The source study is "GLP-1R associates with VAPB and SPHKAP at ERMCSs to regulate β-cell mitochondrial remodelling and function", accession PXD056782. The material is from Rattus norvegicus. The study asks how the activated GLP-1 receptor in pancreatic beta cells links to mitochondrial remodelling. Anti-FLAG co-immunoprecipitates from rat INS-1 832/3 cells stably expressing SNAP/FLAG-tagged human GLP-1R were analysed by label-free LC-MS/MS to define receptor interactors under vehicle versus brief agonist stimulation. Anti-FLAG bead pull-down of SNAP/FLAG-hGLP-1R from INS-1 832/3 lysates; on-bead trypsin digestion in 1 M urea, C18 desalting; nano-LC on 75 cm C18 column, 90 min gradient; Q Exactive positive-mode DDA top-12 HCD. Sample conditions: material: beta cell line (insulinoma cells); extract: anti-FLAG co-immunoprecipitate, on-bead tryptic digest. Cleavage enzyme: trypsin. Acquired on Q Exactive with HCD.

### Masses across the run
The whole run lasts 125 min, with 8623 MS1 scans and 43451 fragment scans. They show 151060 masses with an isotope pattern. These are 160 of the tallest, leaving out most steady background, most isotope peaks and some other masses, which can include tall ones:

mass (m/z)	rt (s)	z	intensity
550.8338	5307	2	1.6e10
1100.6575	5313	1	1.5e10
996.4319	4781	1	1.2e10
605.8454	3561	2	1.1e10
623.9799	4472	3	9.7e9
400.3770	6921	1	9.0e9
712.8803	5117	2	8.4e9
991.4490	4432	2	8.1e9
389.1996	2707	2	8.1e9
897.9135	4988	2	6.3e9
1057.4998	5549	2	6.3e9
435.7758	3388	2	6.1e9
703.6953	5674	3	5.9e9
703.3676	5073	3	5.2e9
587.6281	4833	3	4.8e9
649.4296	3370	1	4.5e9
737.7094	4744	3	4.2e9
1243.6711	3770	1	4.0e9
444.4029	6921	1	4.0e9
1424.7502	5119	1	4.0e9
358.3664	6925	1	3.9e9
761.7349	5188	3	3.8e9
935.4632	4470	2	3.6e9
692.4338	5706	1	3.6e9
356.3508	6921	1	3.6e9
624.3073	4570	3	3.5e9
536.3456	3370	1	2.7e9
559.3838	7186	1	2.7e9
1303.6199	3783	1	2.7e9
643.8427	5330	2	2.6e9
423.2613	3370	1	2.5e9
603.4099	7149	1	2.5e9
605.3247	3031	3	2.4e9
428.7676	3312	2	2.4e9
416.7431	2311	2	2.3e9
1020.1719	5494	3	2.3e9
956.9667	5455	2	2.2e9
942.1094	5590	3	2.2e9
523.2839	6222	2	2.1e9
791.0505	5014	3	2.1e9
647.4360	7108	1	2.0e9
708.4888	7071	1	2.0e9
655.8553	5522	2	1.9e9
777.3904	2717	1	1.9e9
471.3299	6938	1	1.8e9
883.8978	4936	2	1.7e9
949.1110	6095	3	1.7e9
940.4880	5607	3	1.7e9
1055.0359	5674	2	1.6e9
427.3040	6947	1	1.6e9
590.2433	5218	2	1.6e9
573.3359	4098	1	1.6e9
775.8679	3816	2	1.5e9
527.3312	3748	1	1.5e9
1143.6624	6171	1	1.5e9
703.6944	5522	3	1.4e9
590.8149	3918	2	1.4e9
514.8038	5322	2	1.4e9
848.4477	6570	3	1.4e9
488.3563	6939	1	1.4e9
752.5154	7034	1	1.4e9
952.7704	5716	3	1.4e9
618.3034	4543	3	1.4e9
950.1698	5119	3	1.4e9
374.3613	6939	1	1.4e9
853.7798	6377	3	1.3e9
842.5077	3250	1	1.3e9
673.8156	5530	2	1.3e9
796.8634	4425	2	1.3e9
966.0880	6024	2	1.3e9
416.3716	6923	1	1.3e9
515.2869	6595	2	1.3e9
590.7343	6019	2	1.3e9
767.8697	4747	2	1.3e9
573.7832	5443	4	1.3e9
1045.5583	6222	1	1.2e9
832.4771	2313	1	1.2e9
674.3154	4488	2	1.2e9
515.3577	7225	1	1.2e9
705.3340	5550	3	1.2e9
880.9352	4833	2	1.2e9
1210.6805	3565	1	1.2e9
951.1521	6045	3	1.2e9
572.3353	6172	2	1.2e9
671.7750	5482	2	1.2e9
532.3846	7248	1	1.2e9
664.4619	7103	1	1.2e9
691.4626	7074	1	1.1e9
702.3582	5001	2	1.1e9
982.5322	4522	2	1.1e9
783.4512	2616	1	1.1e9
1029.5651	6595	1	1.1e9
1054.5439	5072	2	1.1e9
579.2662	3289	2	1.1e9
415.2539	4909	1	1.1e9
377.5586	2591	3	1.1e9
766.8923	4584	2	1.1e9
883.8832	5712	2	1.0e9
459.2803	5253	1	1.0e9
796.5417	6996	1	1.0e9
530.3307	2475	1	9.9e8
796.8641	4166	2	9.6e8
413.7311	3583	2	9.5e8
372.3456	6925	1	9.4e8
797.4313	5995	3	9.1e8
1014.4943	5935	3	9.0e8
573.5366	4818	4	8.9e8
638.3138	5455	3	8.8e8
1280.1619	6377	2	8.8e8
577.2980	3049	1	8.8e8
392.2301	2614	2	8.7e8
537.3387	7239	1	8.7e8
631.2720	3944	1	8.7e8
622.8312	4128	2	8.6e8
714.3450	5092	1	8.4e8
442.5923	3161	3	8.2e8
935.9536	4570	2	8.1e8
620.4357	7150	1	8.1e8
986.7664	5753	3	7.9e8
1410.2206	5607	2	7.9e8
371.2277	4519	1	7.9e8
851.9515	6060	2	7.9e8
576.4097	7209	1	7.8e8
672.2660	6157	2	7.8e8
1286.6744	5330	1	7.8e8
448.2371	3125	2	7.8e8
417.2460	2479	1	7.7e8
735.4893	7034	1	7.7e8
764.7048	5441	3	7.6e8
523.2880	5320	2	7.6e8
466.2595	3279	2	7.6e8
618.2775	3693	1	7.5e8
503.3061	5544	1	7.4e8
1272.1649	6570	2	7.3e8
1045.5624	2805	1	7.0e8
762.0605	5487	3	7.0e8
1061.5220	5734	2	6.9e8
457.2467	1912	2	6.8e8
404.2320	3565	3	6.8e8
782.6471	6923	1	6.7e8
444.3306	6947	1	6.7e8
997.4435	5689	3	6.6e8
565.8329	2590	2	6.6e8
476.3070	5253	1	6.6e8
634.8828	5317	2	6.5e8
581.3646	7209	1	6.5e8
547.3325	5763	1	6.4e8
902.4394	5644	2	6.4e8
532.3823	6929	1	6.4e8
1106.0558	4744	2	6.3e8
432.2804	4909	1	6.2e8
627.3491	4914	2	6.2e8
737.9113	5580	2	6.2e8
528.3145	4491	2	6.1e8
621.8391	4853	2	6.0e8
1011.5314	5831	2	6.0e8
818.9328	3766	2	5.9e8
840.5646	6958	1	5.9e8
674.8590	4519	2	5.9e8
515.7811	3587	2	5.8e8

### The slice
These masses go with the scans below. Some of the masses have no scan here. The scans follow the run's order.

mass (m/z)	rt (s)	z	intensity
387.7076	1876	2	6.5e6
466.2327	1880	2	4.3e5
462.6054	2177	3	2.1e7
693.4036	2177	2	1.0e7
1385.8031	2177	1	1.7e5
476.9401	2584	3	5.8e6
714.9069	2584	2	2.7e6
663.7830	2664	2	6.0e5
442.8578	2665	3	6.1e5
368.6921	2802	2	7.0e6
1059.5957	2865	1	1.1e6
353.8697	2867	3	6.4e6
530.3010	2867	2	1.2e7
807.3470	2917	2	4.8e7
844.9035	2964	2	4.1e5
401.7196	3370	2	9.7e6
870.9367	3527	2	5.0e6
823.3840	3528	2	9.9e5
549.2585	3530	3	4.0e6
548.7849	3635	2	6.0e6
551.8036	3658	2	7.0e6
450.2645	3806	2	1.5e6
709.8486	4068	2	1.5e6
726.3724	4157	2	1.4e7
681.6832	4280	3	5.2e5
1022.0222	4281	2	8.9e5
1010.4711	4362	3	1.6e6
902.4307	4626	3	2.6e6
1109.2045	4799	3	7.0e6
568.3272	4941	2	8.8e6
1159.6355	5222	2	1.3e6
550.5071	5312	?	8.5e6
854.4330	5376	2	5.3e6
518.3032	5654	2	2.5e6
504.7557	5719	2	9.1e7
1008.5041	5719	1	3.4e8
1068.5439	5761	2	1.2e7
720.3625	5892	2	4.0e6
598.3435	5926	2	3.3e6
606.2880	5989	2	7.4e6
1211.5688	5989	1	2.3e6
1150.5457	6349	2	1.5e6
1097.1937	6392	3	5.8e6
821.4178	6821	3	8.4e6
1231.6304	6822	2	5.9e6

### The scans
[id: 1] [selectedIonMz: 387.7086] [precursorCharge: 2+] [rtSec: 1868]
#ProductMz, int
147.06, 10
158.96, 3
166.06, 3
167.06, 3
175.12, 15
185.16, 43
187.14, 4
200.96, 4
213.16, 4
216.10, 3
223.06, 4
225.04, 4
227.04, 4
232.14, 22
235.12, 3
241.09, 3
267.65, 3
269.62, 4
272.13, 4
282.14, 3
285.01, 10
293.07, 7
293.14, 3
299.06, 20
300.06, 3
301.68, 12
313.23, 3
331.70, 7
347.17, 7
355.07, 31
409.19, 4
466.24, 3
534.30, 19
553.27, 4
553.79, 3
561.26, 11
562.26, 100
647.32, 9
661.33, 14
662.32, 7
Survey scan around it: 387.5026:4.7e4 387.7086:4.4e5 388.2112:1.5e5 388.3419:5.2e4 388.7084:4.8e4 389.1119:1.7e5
What each peak is:
562.26 y5
185.16 a2
232.14 y2
175.12 y1
661.33 y6
347.17 y3
213.16 b2
216.10 int. SQ
Best hit: LVSQDGR, very high

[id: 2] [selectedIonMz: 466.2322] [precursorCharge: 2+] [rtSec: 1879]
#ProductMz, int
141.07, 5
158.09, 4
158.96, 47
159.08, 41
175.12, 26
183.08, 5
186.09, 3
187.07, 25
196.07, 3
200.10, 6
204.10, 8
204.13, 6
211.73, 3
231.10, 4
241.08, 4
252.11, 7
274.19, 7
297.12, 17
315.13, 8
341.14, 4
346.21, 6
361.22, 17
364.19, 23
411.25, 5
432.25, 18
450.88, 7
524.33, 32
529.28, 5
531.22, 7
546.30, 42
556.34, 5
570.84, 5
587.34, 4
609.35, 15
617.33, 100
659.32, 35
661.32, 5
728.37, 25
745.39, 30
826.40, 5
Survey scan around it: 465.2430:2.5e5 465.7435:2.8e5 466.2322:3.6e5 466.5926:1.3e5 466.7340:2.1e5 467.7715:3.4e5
What each peak is:
617.33 y6
546.30 y5
159.08 a2
745.39 y7
175.12 y1
187.07 b2
728.37 y7-17
364.19 y7-18^2
432.25 y4
361.22 y3
297.12 b3-18
315.13 b3
274.19 y2
200.10 int. AQ
529.28 y5-17
158.09 y1-17
186.09 int. AN
Best hit: DAQANASVR, very high

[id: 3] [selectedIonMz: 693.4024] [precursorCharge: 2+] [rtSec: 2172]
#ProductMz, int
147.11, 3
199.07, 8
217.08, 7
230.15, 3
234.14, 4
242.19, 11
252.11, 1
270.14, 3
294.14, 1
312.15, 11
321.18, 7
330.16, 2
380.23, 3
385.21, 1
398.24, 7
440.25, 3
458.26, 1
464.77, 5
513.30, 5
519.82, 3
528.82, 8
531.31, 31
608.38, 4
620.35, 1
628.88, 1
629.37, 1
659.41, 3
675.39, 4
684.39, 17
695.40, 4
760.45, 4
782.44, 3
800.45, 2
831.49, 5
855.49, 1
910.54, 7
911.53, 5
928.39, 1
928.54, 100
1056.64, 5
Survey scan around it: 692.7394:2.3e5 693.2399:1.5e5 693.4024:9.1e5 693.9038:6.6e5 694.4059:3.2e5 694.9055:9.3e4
What each peak is:
928.54 y9
531.31 y5
684.39 precursor-18^2
242.19 int. LK
312.15 b3-18
528.82 y10^2
199.07 b2-18
321.18 y3
910.54 y9-18
398.24 int. KPAT
217.08 b2
1056.64 y10
464.77 y9^2
831.49 y8
513.30 y5-18
234.14 y2
760.45 y7
608.38 int. PATKPL
659.41 y6
270.14 int. PAT
230.15 int. TK
519.82 y10-18^2
440.25 b4-18
147.11 y1
330.16 b3
855.49 b8
458.26 b4
628.88 y12^2
620.35 b12^2
Best hit: ESLKPATKPLSSK, very high

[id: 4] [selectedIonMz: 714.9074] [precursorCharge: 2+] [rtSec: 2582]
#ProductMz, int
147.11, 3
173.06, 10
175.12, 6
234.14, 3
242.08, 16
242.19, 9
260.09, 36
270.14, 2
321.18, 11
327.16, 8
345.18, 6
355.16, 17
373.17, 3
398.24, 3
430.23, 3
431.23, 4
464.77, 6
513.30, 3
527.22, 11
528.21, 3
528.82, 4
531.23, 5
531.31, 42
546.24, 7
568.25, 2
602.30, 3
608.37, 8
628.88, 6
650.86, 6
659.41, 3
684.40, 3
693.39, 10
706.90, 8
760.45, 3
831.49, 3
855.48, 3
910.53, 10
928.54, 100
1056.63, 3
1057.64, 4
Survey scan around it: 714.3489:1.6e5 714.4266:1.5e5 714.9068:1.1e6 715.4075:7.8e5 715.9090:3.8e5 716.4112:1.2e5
Relative to scan 3, the neutral mass is about 43.01 Da heavier. The peaks in common include scan 3's y6, y7, y8, y9, y9^2, y10, y10^2 and y12^2. Moved by the same mass: scan 3's b2 to 260.09, b3 to 373.17.
What each peak is:
928.54 y9
531.31 y5
260.09 b2
355.16 b3-18
242.08 b2-18
321.18 y3
910.53 y9-18
173.06 b1
242.19 int. LK
608.37 int. PATKPL
464.77 y9^2
345.18 a3
628.88 y12^2
528.82 y10^2
1057.64 y10+i
1056.63 y10
760.45 y7
373.17 b3
398.24 int. KPAT
147.11 y1
513.30 y5-18
659.41 y6
831.49 y8
234.14 y2
270.14 int. PAT
Best hit: [Carbamyl]-ESLKPATKPLSSK, high

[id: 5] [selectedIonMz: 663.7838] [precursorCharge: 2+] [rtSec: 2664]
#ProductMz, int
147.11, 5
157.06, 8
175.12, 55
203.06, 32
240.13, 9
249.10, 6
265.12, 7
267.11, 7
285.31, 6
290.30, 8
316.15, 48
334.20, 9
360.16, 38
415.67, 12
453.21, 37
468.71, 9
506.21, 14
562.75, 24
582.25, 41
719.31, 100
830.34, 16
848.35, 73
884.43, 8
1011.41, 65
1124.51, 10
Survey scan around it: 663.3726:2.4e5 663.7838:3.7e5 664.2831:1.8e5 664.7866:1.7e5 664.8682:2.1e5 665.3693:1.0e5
What each peak is:
719.31 y5
848.35 y6
1011.41 y7
175.12 y1
316.15 b3
582.25 y4
360.16 y5^2
453.21 y3
203.06 b2
562.75 y8^2
830.34 y6-18
506.21 y7^2
415.67 y6-18^2
1124.51 y8
267.11 int. EH
249.10 int. EH-18
Best hit: SDLYEHEYDR, very high

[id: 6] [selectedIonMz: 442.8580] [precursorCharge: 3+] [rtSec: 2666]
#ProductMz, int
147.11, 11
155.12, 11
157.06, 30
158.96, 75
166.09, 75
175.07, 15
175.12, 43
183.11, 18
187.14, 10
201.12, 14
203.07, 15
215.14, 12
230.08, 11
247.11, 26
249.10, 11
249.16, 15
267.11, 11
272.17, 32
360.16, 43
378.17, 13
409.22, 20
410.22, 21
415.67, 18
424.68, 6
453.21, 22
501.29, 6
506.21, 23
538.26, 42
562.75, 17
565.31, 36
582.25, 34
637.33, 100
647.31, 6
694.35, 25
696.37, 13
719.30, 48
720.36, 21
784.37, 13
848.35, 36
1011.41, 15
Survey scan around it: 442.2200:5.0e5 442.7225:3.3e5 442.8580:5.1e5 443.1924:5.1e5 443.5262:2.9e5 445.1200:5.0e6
The same neutral mass as scan 5, at another charge and at about the same time. Recurring here: scan 5's y3, y4, y5, y5^2, y6, y7, y7^2 and y8^2.
What each peak is:
719.30 y5
175.12 y1
360.16 y5^2
848.35 y6
582.25 y4
506.21 y7^2
453.21 y3
415.67 y6-18^2
562.75 y8^2
203.07 b2
175.07 a2
1011.41 y7
424.68 y6^2
Best hit: SDLYEHEYDR, very high

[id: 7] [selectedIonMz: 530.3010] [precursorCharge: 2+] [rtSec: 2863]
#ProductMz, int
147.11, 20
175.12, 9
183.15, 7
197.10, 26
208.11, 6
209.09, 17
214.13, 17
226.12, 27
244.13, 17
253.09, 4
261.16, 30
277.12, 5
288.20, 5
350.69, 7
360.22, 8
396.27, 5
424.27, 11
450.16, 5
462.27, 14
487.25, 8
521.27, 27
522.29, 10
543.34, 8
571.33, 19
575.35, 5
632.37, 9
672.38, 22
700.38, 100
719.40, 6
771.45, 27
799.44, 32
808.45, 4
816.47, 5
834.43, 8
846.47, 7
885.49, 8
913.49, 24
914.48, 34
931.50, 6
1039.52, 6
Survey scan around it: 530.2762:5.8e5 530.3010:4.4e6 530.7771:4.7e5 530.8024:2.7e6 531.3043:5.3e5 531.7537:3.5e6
What each peak is:
700.38 b6
799.44 b7
261.16 y2
771.45 a7
197.10 b2-17
913.49 b8
672.38 a6
147.11 y1
571.33 b5
244.13 y2-17
214.13 b2
424.27 b4
543.34 a5
487.25 int. PIFE
360.22 y3
885.49 a8
846.47 y7
350.69 b6^2
396.27 a4
277.12 int. FE
Best hit: GRPIFEVNK, very high
Probably co-isolated: QPDSGISSIR [z=2] - y1 175.12, b2 226.12, y2 288.20, y4 462.27, y5 575.35, y6 632.37, y7 719.40, y8 834.43

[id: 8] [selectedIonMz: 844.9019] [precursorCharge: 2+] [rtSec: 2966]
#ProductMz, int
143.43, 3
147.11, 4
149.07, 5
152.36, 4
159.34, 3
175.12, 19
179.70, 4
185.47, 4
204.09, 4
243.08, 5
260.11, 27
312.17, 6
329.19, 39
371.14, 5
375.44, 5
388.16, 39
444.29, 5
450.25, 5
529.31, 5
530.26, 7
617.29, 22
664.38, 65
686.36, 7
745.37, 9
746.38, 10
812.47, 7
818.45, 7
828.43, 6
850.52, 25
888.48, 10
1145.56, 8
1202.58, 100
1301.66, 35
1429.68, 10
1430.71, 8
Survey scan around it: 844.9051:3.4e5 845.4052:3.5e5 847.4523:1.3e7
What each peak is:
1202.58 y13
388.16 b3
329.19 y3
1301.66 y14
260.11 b2
175.12 y1
1429.68 y15
745.37 y7
1145.56 y12
312.17 y3-17
828.43 y8-18
529.31 y5
243.08 b2-17
371.14 b3-17
Best hit: MQQVGGGGQTESSLPGR, very high

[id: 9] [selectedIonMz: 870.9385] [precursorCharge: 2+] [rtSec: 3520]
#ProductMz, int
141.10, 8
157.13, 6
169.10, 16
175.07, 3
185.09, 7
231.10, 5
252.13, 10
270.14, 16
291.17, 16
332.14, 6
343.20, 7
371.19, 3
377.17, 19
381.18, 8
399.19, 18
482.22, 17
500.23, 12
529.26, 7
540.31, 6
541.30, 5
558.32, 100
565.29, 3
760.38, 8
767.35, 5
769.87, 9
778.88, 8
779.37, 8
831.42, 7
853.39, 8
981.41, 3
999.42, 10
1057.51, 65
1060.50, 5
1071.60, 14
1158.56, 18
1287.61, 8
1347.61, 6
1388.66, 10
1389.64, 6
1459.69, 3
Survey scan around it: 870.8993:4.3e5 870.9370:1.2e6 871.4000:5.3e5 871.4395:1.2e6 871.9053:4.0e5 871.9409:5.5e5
What each peak is:
558.32 y6
1057.51 y11
399.19 int. PATE
1158.56 y12
291.17 y3
270.14 int. PAT
169.10 int. PA
500.23 int. PATET
252.13 int. PAT-18
1388.66 y14
769.87 y16-18^2
778.88 y16^2
1287.61 y13
760.38 y8
141.10 int. PA-28
831.42 y9
529.26 y11^2
157.13 a2
540.31 y6-18
332.14 int. TET
541.30 y6-17
231.10 int. TE
565.29 b6-18
1459.69 y15
Best hit: ALPATETPEASDPGISGK, very high

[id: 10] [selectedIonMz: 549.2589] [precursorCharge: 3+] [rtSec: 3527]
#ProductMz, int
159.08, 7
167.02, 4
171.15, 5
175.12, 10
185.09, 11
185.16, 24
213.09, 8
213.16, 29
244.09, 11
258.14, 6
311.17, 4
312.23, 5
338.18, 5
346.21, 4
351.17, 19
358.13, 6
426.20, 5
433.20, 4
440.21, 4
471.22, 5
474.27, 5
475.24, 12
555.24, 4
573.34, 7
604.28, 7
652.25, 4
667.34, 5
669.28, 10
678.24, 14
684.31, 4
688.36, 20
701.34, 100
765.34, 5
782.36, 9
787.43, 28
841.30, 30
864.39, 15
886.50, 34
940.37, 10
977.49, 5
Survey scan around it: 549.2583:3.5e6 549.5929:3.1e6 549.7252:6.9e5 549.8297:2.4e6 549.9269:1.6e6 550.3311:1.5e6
What each peak is:
701.34 y5
351.17 y5^2
864.39 y6
475.24 y3
244.09 int. NE
185.09 a2
669.28 b6
175.12 y1
782.36 b7
213.09 b2
604.28 y4
358.13 int. NEN
765.34 b7-17
338.18 y2
426.20 b4
667.34 int. PVNENL
471.22 int. NENL
977.49 y7
555.24 b5
684.31 y5-17
440.21 int. PVNE
652.25 b6-17
311.17 int. PVN
Best hit: DPVNENLYPEHYR, very high
Probably co-isolated: VLVVDVQAQK [z=2] - b2 213.16, b3 312.23, y3 346.21, y4 474.27, y5 573.34, y6 688.36, y7 787.43, y8 886.50

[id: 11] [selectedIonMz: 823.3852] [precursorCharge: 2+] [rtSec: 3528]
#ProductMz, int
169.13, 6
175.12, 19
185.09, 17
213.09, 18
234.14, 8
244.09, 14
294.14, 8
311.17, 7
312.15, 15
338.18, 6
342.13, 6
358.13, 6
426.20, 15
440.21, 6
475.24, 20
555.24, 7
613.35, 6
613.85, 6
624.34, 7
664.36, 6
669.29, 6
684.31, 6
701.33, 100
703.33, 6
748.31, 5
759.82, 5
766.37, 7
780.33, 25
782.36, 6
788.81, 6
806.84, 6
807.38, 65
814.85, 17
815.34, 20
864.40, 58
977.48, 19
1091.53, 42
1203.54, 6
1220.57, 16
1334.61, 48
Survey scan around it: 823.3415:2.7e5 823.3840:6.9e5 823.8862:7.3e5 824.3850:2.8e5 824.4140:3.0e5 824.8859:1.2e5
The same neutral mass as scan 10, in a different charge state and at about the same time. Recurring here: scan 10's b5, b6, y1, y2, y3, y5, y6 and y7.
What each peak is:
701.33 y5
864.40 y6
1334.61 y10
1091.53 y8
475.24 y3
175.12 y1
977.48 y7
213.09 b2
185.09 a2
1220.57 y9
312.15 b3
426.20 b4
244.09 int. NE
294.14 b3-18
555.24 b5
311.17 int. PVN
684.31 y5-17
1203.54 y9-17
669.29 b6
358.13 int. NEN
338.18 y2
440.21 int. PVNE
Best hit: DPVNENLYPEHYR, very high

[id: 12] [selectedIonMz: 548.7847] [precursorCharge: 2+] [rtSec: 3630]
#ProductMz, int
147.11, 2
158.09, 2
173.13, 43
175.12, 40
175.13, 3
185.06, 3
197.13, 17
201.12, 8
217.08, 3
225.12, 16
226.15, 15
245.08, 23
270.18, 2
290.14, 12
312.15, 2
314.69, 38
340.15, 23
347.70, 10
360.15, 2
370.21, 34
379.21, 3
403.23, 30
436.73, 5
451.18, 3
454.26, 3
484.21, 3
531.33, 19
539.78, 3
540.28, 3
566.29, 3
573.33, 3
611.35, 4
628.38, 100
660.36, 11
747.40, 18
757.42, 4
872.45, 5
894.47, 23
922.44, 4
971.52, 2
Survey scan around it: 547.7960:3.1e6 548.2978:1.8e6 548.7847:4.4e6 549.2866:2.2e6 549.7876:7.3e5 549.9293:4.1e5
What each peak is:
628.38 y5
175.12 y1
314.69 y5^2
370.21 y6-18^2
403.23 y3
245.08 int. DE
340.15 b3
531.33 y4
197.13 a2
225.12 b2
226.15 int. PK
290.14 y2
436.73 y7^2
872.45 y7
611.35 y5-17
757.42 y6
451.18 b4-18
217.08 int. DE-28
540.28 precursor-17^2
454.26 int. PKLD
539.78 precursor-18^2
379.21 y6^2
312.15 a3
158.09 y1-17
Best hit: [Gln->pyro-Glu]-QLDEPKLDR, very high

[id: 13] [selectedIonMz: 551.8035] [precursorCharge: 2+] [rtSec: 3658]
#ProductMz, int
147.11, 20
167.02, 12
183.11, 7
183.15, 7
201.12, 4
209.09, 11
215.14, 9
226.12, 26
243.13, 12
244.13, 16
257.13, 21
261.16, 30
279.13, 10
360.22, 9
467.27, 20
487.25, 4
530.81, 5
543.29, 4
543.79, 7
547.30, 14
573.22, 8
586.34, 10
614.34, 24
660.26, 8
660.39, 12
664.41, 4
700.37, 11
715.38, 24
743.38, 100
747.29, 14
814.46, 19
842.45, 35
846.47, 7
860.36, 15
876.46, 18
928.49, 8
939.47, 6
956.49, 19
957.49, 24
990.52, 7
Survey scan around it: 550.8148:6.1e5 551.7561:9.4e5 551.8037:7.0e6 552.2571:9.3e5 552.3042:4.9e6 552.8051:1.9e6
Compared with scan 7, this peptide measures about 43.00 Da heavier. Shared peaks include that scan's y1, y2, y3 and y7. Moved by the same mass: scan 7's b2 to 257.13, b4 to 467.27, b5 to 614.34, b6 to 743.38, b7 to 842.45.
What each peak is:
743.38 b6
842.45 b7
261.16 y2
715.38 a6
614.34 b5
257.13 b2
467.27 b4
147.11 y1
956.49 b8
814.46 a7
244.13 y2-17
586.34 a5
360.22 y3
846.47 y7
939.47 b8-17
487.25 int. PIFE
543.29 precursor-17^2
Best hit: [Carbamyl]-GRPIFEVNK, moderate

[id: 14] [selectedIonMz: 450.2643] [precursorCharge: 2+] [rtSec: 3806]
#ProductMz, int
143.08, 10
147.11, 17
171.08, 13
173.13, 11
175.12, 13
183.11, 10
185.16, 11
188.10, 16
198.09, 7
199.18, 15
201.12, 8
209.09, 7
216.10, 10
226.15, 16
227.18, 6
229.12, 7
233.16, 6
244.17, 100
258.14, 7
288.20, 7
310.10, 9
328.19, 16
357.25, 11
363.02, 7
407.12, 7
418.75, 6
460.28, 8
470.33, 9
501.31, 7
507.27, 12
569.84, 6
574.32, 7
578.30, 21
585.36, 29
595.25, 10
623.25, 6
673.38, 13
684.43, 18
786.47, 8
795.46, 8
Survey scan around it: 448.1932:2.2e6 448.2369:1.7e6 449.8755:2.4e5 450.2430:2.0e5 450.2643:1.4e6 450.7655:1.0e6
What each peak is:
244.17 y2
585.36 y5
684.43 y6
147.11 y1
188.10 a2
328.19 int. VDL
226.15 y2-18
199.18 int. LL-28
357.25 y3
173.13 int. TV-28
216.10 b2
183.11 int. TV-18
470.33 y4
201.12 int. TV
229.12 int. DL
198.09 b2-18
227.18 int. LL
Best hit: NTVDLLPK, very high

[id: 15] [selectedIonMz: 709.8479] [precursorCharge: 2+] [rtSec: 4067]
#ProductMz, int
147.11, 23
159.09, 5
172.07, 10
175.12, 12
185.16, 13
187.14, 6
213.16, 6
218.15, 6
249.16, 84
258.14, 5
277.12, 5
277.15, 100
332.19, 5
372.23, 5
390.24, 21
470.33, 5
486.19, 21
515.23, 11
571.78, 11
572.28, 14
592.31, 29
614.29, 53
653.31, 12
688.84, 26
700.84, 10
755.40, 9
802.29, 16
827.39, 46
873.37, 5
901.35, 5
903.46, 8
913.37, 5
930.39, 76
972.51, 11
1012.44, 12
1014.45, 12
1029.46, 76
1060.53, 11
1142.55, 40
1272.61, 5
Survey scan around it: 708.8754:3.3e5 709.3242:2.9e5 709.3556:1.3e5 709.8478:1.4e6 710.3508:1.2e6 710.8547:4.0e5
What each peak is:
277.15 b2
249.16 a2
1029.46 y10
930.39 y9
827.39 b8
1142.55 y11
592.31 y5
147.11 y1
390.24 b3
572.28 y11^2+i
185.16 int. IV-28
653.31 y12^2
1012.44 y10-17
571.78 y11^2
515.23 y10^2
700.84 precursor-18^2
213.16 int. IV
873.37 y8
332.19 y3
372.23 b3-18
913.37 y9-17
258.14 y2-17
Best hit: LYIVGGSDPYGQK with a sodium ion in place of a proton (+21.982 Da) (unlocalised), high

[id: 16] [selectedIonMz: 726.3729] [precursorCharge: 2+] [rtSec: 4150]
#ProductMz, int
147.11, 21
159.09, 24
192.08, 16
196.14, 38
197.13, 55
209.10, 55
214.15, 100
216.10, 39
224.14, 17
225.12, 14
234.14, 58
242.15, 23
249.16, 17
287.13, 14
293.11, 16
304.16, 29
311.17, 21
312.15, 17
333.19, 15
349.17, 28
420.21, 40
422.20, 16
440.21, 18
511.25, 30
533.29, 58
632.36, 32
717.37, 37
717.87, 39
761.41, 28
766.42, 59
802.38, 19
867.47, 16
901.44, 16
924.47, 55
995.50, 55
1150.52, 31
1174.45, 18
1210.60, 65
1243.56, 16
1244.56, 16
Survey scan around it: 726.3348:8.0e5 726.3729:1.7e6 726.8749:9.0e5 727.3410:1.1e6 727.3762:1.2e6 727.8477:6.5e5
What each peak is:
214.15 a2
1210.60 y11
533.29 y5
234.14 y2
924.47 y8
995.50 y9
420.21 y4
216.10 int. SQ
717.87 precursor-18^2+i
717.37 precursor-18^2
632.36 y6
511.25 b5-17
761.41 y7
349.17 y3
242.15 b2
147.11 y1
311.17 b3-18
802.38 b7-18
440.21 b4-17
224.14 b2-18
312.15 b3-17
901.44 b8-18
293.11 int. YE
225.12 b2-17
287.13 int. SQA
Best hit: QISQAYEVLADSK, very high

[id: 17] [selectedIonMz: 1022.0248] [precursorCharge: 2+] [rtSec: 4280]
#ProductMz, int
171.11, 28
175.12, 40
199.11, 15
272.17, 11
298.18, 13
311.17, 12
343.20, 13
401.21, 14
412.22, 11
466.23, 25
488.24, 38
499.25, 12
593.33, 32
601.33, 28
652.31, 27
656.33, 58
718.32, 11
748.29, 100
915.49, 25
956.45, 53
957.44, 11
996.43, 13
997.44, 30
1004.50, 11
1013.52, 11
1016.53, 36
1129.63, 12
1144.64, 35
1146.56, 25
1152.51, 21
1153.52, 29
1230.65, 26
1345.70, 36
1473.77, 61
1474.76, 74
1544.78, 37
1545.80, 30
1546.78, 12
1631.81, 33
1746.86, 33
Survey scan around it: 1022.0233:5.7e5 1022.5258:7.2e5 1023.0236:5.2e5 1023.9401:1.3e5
What each peak is:
1473.77 y14
175.12 y1
488.24 y4
1544.78 y15
1016.53 y9
1345.70 y12
1631.81 y16
601.33 y5
171.11 a2
1230.65 y11
915.49 y8
199.11 b2
401.21 y3
298.18 b3
499.25 b5
311.17 int. PVN
1129.63 y10
1013.52 precursor-17^2
412.22 b4
Best hit: TPVNSAGADTLTTNVISPER, very high

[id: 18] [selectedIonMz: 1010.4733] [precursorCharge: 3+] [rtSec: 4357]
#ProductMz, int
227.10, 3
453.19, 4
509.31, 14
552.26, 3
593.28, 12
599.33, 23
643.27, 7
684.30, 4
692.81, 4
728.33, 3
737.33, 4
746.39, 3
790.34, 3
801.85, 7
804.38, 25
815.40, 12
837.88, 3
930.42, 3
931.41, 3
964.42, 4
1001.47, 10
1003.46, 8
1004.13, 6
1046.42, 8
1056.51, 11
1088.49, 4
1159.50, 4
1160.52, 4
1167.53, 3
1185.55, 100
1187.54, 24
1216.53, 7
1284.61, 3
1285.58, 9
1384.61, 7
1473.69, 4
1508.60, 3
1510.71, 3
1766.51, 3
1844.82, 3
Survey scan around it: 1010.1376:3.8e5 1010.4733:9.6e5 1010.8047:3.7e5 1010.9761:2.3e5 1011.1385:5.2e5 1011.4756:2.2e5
What each peak is:
1185.55 y12
599.33 y6
593.28 y12^2
815.40 y8
1001.47 y10
1046.42 b9
643.27 b12-18^2
1216.53 b11
801.85 b15^2
1384.61 b13-18
1004.13 precursor-18^3
737.33 b14^2
1159.50 b10
1088.49 y11
692.81 b13-18^2
930.42 y9
1284.61 y13
1167.53 y12-18
728.33 b14-18^2
227.10 int. EP
Best hit: SHFQSDTQDLGSVAEAAVPSADSEPGAAQR with an M+1 precursor, high

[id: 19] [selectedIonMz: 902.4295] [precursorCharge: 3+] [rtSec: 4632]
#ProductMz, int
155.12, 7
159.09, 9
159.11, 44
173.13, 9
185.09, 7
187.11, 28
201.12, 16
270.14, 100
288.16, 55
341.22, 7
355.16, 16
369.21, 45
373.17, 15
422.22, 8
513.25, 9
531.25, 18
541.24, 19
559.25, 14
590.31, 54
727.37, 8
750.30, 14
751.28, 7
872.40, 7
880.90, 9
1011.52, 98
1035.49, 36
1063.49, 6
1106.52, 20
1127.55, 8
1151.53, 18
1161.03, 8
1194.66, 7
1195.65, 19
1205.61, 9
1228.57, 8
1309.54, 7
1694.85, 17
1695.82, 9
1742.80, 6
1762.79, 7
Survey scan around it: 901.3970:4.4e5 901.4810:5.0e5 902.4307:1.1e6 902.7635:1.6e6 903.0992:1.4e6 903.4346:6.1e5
What each peak is: none made
Best hit: none found

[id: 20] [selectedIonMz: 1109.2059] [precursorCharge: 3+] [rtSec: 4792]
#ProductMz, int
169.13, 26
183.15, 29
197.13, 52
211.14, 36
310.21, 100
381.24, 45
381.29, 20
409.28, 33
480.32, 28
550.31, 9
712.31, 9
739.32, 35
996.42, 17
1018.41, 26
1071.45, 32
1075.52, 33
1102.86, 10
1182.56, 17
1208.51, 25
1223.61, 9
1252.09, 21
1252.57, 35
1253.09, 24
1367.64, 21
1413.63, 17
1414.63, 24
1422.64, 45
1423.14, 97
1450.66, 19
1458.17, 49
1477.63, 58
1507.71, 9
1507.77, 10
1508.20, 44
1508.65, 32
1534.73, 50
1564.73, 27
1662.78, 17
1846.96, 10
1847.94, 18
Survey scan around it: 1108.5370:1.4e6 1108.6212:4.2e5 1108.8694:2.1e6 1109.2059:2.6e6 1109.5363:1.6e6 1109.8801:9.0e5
What each peak is:
310.21 b3
1423.14 y25^2+i
1477.63 y13
197.13 b2
1458.17 y26^2
1422.64 y25^2
211.14 int. PL
739.32 y13^2
409.28 b4
1071.45 y9
183.15 int. PL-28
480.32 b5
169.13 a2
1208.51 y10
1252.09 y22^2
381.29 a4
1413.63 y25-18^2
1102.86 precursor-17^3
1846.96 b17
1507.71 y27^2
712.31 y6
Best hit: VPLVAPEDLRDDVIENAPTAHTEEYSGEEK with an M+2 precursor, high

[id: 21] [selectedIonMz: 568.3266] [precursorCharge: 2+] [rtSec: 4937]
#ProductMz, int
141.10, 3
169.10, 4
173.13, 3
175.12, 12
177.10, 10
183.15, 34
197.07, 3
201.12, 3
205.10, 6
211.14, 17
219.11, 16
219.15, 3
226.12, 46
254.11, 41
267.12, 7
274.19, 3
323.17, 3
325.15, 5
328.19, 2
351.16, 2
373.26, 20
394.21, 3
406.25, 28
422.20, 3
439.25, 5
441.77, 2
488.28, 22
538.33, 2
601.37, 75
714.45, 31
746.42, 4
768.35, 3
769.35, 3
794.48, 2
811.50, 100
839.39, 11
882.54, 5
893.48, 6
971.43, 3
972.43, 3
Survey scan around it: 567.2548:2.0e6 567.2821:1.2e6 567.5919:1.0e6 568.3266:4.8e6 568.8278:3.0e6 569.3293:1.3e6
What each peak is:
811.50 y7
601.37 y5
226.12 a3
254.11 b3
183.15 int. PI-28
714.45 y6
406.25 y7^2
488.28 y4
373.26 y3
211.14 int. PI
175.12 y1
882.54 y8
325.15 b4
439.25 int. PIID
169.10 int. AP
274.19 y2
422.20 b5
394.21 a5
141.10 int. AP-28
538.33 int. PIIDV
328.19 int. IDV
794.48 y7-17
441.77 y8^2
Best hit: N[Ammonia-loss]GVAPIIDVVR, moderate

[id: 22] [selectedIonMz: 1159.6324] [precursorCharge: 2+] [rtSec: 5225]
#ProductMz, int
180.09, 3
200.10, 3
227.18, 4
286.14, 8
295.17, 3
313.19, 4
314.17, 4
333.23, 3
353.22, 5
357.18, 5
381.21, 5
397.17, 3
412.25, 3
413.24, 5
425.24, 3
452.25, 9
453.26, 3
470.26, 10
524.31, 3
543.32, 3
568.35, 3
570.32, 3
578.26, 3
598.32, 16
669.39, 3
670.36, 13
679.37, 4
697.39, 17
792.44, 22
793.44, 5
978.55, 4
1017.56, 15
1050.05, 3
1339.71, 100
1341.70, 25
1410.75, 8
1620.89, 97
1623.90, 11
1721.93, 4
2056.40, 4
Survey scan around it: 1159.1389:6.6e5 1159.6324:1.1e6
What each peak is:
1339.71 y14
1620.89 y17
792.44 y8
697.39 b7
598.32 b6
1017.56 y11
670.36 y14^2
470.26 b5
452.25 b5-18
286.14 b3
1410.75 y15
381.21 b4-18
313.19 int. LAQ
679.37 b7-18
669.39 a7
570.32 a6
200.10 int. AQ
412.25 int. VLAQ
Best hit: EGVLAQVPLAPPQPGAPPSPAPAR with an M+1 precursor, high

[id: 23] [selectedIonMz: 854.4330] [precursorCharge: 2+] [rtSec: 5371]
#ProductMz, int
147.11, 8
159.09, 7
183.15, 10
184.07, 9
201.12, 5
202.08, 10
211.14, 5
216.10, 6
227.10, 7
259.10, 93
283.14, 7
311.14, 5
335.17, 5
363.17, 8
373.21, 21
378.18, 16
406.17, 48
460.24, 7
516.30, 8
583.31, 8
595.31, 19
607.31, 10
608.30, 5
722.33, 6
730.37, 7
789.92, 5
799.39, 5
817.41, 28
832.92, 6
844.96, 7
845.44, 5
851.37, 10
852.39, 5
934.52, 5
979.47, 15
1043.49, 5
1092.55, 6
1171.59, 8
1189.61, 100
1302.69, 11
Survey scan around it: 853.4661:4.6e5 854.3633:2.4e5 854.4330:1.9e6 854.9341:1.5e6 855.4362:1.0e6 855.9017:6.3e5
What each peak is:
1189.61 y10
259.10 b3
406.17 b4
373.21 y3
595.31 y10^2
378.18 a4
979.47 y8
1302.69 y11
607.31 y5
851.37 y7
183.15 int. IP-28
202.08 b2
184.07 b2-18
147.11 y1
583.31 int. PIKED
1171.59 y10-18
460.24 y4
227.10 int. PE
730.37 int. PIKEDF
722.33 y6
1092.55 y9
211.14 int. IP
Best hit: [Carbamyl]-SAGFIPIKEDFSPEK, high

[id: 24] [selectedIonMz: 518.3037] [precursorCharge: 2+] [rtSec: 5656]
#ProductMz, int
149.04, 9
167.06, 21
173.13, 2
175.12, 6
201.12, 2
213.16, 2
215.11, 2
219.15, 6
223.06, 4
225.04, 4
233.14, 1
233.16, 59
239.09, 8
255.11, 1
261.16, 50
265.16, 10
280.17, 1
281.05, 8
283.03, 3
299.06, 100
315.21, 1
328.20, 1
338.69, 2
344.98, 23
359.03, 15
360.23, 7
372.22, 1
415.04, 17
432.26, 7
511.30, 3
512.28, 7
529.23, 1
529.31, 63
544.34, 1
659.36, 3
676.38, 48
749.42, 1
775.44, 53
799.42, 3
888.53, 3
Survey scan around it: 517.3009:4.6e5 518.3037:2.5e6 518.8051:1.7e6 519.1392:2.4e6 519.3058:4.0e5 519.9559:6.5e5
What each peak is:
529.31 y5
233.16 a2
775.44 y7
261.16 b2
676.38 y6
265.16 y5^2
360.23 b3
432.26 y4
512.28 y5-17
175.12 y1
888.53 y8
659.36 y6-17
511.30 y5-18
201.12 int. SL
213.16 int. LV
338.69 y6^2
173.13 int. SL-28
215.11 y2-17
328.20 y3-17
Best hit: FLVFPSLGR, very high

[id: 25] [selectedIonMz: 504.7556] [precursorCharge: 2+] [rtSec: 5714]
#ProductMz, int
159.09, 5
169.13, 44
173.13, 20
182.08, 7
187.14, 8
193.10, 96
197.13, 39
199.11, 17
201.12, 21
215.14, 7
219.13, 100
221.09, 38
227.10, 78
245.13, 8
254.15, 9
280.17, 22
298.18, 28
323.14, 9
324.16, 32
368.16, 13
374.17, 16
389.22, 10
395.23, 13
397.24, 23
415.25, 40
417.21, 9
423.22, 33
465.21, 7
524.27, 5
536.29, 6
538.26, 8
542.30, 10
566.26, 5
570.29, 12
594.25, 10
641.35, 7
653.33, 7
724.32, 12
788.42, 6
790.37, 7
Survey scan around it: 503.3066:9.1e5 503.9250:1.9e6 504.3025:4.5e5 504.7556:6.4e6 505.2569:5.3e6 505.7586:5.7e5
What each peak is:
219.13 y2
193.10 a2
227.10 int. PE
169.13 int. PV-28
415.25 y4
197.13 int. PV
221.09 b2
423.22 int. PEPV
324.16 int. PEP
298.18 int. PVT
397.24 y4-18
280.17 int. PVT-18
201.12 y2-18
199.11 int. PE-28
374.17 int. FPE
368.16 b3
594.25 b5
245.13 int. FP
465.21 b4
641.35 y6
790.37 b7
788.42 y7
524.27 int. PEPVT
566.26 a5
Best hit: GYFPEPVTV, very high

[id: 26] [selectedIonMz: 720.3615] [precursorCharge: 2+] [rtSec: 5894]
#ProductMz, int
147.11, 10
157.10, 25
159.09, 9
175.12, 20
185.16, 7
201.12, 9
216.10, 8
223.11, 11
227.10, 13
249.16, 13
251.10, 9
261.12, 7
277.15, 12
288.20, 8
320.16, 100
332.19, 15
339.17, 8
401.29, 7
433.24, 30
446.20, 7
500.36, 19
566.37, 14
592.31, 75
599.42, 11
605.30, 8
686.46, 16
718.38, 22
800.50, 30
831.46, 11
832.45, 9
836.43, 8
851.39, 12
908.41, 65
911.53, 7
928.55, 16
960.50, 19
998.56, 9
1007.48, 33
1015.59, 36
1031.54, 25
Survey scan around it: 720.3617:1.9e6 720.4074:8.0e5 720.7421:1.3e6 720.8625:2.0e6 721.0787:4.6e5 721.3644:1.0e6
Against scan 15, this peptide measures about 21.03 Da heavier. Recurring here: scan 15's y1, y3 and y5.
What each peak is:
320.16 b2
592.31 y5
908.41 y9
1007.48 y10
433.24 b3
157.10 b1
332.19 y3
249.16 int. YI-28
851.39 y8
277.15 int. YI
147.11 y1
446.20 int. PYGQ
261.12 int. PY
Best hit: [Carbamyl]-LYIVGGSDPYGQK, high

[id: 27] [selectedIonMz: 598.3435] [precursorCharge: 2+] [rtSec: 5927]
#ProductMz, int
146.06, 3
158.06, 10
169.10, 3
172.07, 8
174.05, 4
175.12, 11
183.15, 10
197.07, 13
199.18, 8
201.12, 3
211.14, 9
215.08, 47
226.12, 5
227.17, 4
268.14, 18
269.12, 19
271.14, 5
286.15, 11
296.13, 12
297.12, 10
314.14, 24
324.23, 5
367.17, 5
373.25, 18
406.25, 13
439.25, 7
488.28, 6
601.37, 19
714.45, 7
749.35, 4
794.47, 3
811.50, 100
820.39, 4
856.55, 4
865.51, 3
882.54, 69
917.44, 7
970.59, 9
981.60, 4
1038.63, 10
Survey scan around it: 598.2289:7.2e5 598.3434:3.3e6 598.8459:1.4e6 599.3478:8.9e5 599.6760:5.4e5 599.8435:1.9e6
What each peak is:
811.50 y7
882.54 y8
215.08 b2
314.14 b3
601.37 y5
373.25 y3
197.07 b2-18
406.25 y7^2
296.13 b3-18
286.15 a3
175.12 y1
158.06 b1
297.12 b3-17
1038.63 y10
183.15 int. PI-28
211.14 int. PI
199.18 int. II-28
714.45 y6
439.25 int. PIID
488.28 y4
367.17 b4-18
324.23 int. PII
981.60 y9
227.17 int. II
794.47 y7-17
865.51 y8-17
169.10 int. AP
Best hit: [Carbamyl]-NGVAPIIDVVR, moderate

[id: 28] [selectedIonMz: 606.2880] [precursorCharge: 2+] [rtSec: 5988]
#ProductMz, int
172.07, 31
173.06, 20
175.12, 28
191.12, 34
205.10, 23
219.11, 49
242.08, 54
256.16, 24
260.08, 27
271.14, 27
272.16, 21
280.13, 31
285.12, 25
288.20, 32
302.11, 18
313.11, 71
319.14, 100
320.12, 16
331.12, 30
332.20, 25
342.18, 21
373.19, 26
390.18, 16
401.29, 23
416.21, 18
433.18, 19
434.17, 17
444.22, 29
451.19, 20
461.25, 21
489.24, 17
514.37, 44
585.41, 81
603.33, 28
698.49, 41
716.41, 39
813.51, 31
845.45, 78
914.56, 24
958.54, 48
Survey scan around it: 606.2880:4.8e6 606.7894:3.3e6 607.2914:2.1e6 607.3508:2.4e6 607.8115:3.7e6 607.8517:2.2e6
What each peak is:
319.14 y3-18
313.11 b4-18
242.08 b3-18
280.13 y2
331.12 b4
444.22 b5
260.08 b3
271.14 int. VNG
332.20 int. ALF
342.18 int. AVNG
272.16 int. SAL
173.06 b2
451.19 y4
416.21 a5
434.17 y4-17
320.12 y3-17
Best hit: GDSALFAVNGFN, very high

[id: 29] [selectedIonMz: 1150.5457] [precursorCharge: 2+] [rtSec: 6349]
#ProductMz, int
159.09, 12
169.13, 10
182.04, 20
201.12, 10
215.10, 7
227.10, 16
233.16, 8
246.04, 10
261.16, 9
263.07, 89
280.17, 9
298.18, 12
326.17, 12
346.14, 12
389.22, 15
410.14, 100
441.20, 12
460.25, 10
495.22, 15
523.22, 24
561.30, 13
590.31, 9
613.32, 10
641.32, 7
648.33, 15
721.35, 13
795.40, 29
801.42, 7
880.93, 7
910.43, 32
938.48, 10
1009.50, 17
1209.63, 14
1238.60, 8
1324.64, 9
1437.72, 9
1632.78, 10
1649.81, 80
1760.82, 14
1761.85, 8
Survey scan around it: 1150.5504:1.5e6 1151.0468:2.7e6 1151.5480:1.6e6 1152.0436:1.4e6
What each peak is:
410.14 b3
263.07 b2
1649.81 y15
910.43 y8
795.40 y7
523.22 b4
1009.50 y9
389.22 y3
495.22 a4
648.33 y6
1760.82 y16-17
1209.63 y11
561.30 y5
441.20 int. PDLD
326.17 int. PDL
346.14 b3-64
460.25 y4
201.12 int. SL
1632.78 y15-17
261.16 int. FL
1437.72 y13
1324.64 y12
233.16 int. FL-28
880.93 y16-17^2
641.32 int. PDLDSL
215.10 int. VD
Best hit: DM[Oxidation]FLQPDLDSLVDFSTANQK, very high

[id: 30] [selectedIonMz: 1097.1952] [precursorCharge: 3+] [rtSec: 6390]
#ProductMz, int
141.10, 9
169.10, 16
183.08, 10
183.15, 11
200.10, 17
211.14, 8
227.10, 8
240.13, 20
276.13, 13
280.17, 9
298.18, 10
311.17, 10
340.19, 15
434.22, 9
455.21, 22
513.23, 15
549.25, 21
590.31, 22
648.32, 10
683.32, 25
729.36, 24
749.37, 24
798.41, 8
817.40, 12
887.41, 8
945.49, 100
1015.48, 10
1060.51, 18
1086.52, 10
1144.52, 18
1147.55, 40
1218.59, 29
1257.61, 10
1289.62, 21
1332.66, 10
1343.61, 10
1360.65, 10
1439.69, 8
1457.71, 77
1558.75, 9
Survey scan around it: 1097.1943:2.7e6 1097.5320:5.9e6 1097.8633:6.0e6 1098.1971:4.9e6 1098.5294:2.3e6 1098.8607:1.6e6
What each peak is:
945.49 y9
1457.71 y15
1147.55 y11
1218.59 y12
683.32 int. PLEDLD
729.36 y15^2
749.37 y7
455.21 int. PLED
1289.62 y13
549.25 y5
240.13 int. PAA
1060.51 y10
200.10 b2
169.10 int. PA
340.19 int. PLE
513.23 int. PAAASD
276.13 int. FQ
183.15 int. PL-28
311.17 int. PAAA
298.18 int. PVT
648.32 y6
1086.52 b10
183.08 b2-17
1360.65 y14
1343.61 b12
434.22 y4
1558.75 y16
280.17 int. PVT-18
141.10 int. PA-28
211.14 int. PL
Best hit: AQPLEDLDGFQELFQTPAAASDPVTVDESAK, very high

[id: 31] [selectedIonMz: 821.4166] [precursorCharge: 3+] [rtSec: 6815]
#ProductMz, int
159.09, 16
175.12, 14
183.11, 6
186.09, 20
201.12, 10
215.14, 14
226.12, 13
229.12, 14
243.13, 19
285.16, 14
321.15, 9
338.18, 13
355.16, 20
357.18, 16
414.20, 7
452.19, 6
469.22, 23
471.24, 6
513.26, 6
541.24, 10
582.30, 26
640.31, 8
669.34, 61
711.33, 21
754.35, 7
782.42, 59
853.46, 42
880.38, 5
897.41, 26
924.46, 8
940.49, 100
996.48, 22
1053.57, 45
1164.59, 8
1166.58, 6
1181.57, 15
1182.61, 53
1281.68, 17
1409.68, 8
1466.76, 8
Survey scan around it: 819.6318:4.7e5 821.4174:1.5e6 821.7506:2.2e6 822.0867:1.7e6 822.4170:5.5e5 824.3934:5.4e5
What each peak is:
940.49 y8
669.34 y5
782.42 y6
1182.61 y10
1053.57 y9
853.46 y7
582.30 y4
897.41 b7
469.22 y3
996.48 b8
711.33 b6
186.09 int. GQ
355.16 int. PQE
243.13 b2
1281.68 y11
357.18 b3
159.09 imm W
1181.57 b10
175.12 y1
285.16 int. VGQ
215.14 a2
229.12 int. VE
226.12 int. PQ
338.18 y2
541.24 int. PQEW
201.12 int. IS
321.15 y2-17
640.31 int. PQEWV
1466.76 y13
414.20 int. GQVE
452.19 y3-17
471.24 int. WVGQ
183.11 int. IS-18
880.38 b7-17
Best hit: LENPQEWVGQVEISALSLMYR, very high

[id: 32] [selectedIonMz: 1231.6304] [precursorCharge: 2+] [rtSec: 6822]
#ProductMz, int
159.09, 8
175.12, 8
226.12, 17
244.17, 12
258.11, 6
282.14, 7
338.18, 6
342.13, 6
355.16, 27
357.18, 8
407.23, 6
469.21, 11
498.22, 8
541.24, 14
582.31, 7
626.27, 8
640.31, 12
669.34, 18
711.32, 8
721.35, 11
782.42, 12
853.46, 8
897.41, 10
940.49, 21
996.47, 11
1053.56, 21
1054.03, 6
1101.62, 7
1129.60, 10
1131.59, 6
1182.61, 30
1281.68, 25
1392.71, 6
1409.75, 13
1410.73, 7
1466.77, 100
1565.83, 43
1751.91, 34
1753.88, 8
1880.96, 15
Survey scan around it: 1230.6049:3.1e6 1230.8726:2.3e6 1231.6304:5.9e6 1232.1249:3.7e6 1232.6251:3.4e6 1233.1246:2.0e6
The same neutral mass as scan 31, at another charge and at about the same time. The peaks in common include that scan's y4, y5, y6, y7, y8, y10, y11 and y13.
What each peak is:
1466.77 y13
1565.83 y14
1751.91 y15
1182.61 y10
355.16 int. PQE
1281.68 y11
940.49 y8
669.34 y5
226.12 int. PQ
1880.96 b17
541.24 int. PQEW
1409.75 y12
782.42 y6
640.31 int. PQEWV
996.47 b8
897.41 b7
711.32 b6
175.12 y1
357.18 b3
853.46 y7
159.09 imm W
582.31 y4
258.11 int. QE
338.18 y2
1392.71 y12-17
Best hit: LENPQEWVGQVEISALSLMYR, high

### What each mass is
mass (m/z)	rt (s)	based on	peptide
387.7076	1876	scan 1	LVSQDGR
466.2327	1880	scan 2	DAQANASVR
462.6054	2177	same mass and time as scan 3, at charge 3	ESLKPATKPLSSK
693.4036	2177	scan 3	ESLKPATKPLSSK
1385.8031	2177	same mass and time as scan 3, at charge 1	ESLKPATKPLSSK
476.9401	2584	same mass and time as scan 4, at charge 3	[Carbamyl]-ESLKPATKPLSSK
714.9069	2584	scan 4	[Carbamyl]-ESLKPATKPLSSK
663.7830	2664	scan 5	SDLYEHEYDR
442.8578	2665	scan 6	SDLYEHEYDR
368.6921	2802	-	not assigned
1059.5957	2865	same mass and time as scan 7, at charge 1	GRPIFEVNK
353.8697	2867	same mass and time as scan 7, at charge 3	GRPIFEVNK
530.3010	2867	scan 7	GRPIFEVNK
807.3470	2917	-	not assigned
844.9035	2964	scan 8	MQQVGGGGQTESSLPGR
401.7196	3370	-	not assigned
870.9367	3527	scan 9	ALPATETPEASDPGISGK
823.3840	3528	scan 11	DPVNENLYPEHYR
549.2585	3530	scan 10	DPVNENLYPEHYR
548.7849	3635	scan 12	[Gln->pyro-Glu]-QLDEPKLDR
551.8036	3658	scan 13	[Carbamyl]-GRPIFEVNK (uncertain)
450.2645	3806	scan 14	NTVDLLPK
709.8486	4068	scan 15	LYIVGGSDPYGQK and a sodium ion in place of a proton (+21.982 Da), position not fixed by the fragments
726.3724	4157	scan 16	QISQAYEVLADSK
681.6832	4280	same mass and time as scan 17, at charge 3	TPVNSAGADTLTTNVISPER
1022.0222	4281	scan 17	TPVNSAGADTLTTNVISPER
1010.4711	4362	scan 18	SHFQSDTQDLGSVAEAAVPSADSEPGAAQR with an M+1 precursor
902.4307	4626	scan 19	not assigned
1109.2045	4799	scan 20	VPLVAPEDLRDDVIENAPTAHTEEYSGEEK with an M+2 precursor
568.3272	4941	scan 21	N[Ammonia-loss]GVAPIIDVVR (uncertain)
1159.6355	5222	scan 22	EGVLAQVPLAPPQPGAPPSPAPAR with an M+1 precursor
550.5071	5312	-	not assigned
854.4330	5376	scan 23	[Carbamyl]-SAGFIPIKEDFSPEK
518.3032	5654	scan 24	FLVFPSLGR
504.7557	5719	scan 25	GYFPEPVTV
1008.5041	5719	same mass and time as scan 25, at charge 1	GYFPEPVTV
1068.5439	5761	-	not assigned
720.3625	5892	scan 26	[Carbamyl]-LYIVGGSDPYGQK
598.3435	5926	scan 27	[Carbamyl]-NGVAPIIDVVR (uncertain)
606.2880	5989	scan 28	GDSALFAVNGFN
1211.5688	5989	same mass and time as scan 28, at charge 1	GDSALFAVNGFN
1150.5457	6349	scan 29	DM[Oxidation]FLQPDLDSLVDFSTANQK
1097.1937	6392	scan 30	AQPLEDLDGFQELFQTPAAASDPVTVDESAK
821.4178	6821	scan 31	LENPQEWVGQVEISALSLMYR
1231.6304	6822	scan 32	LENPQEWVGQVEISALSLMYR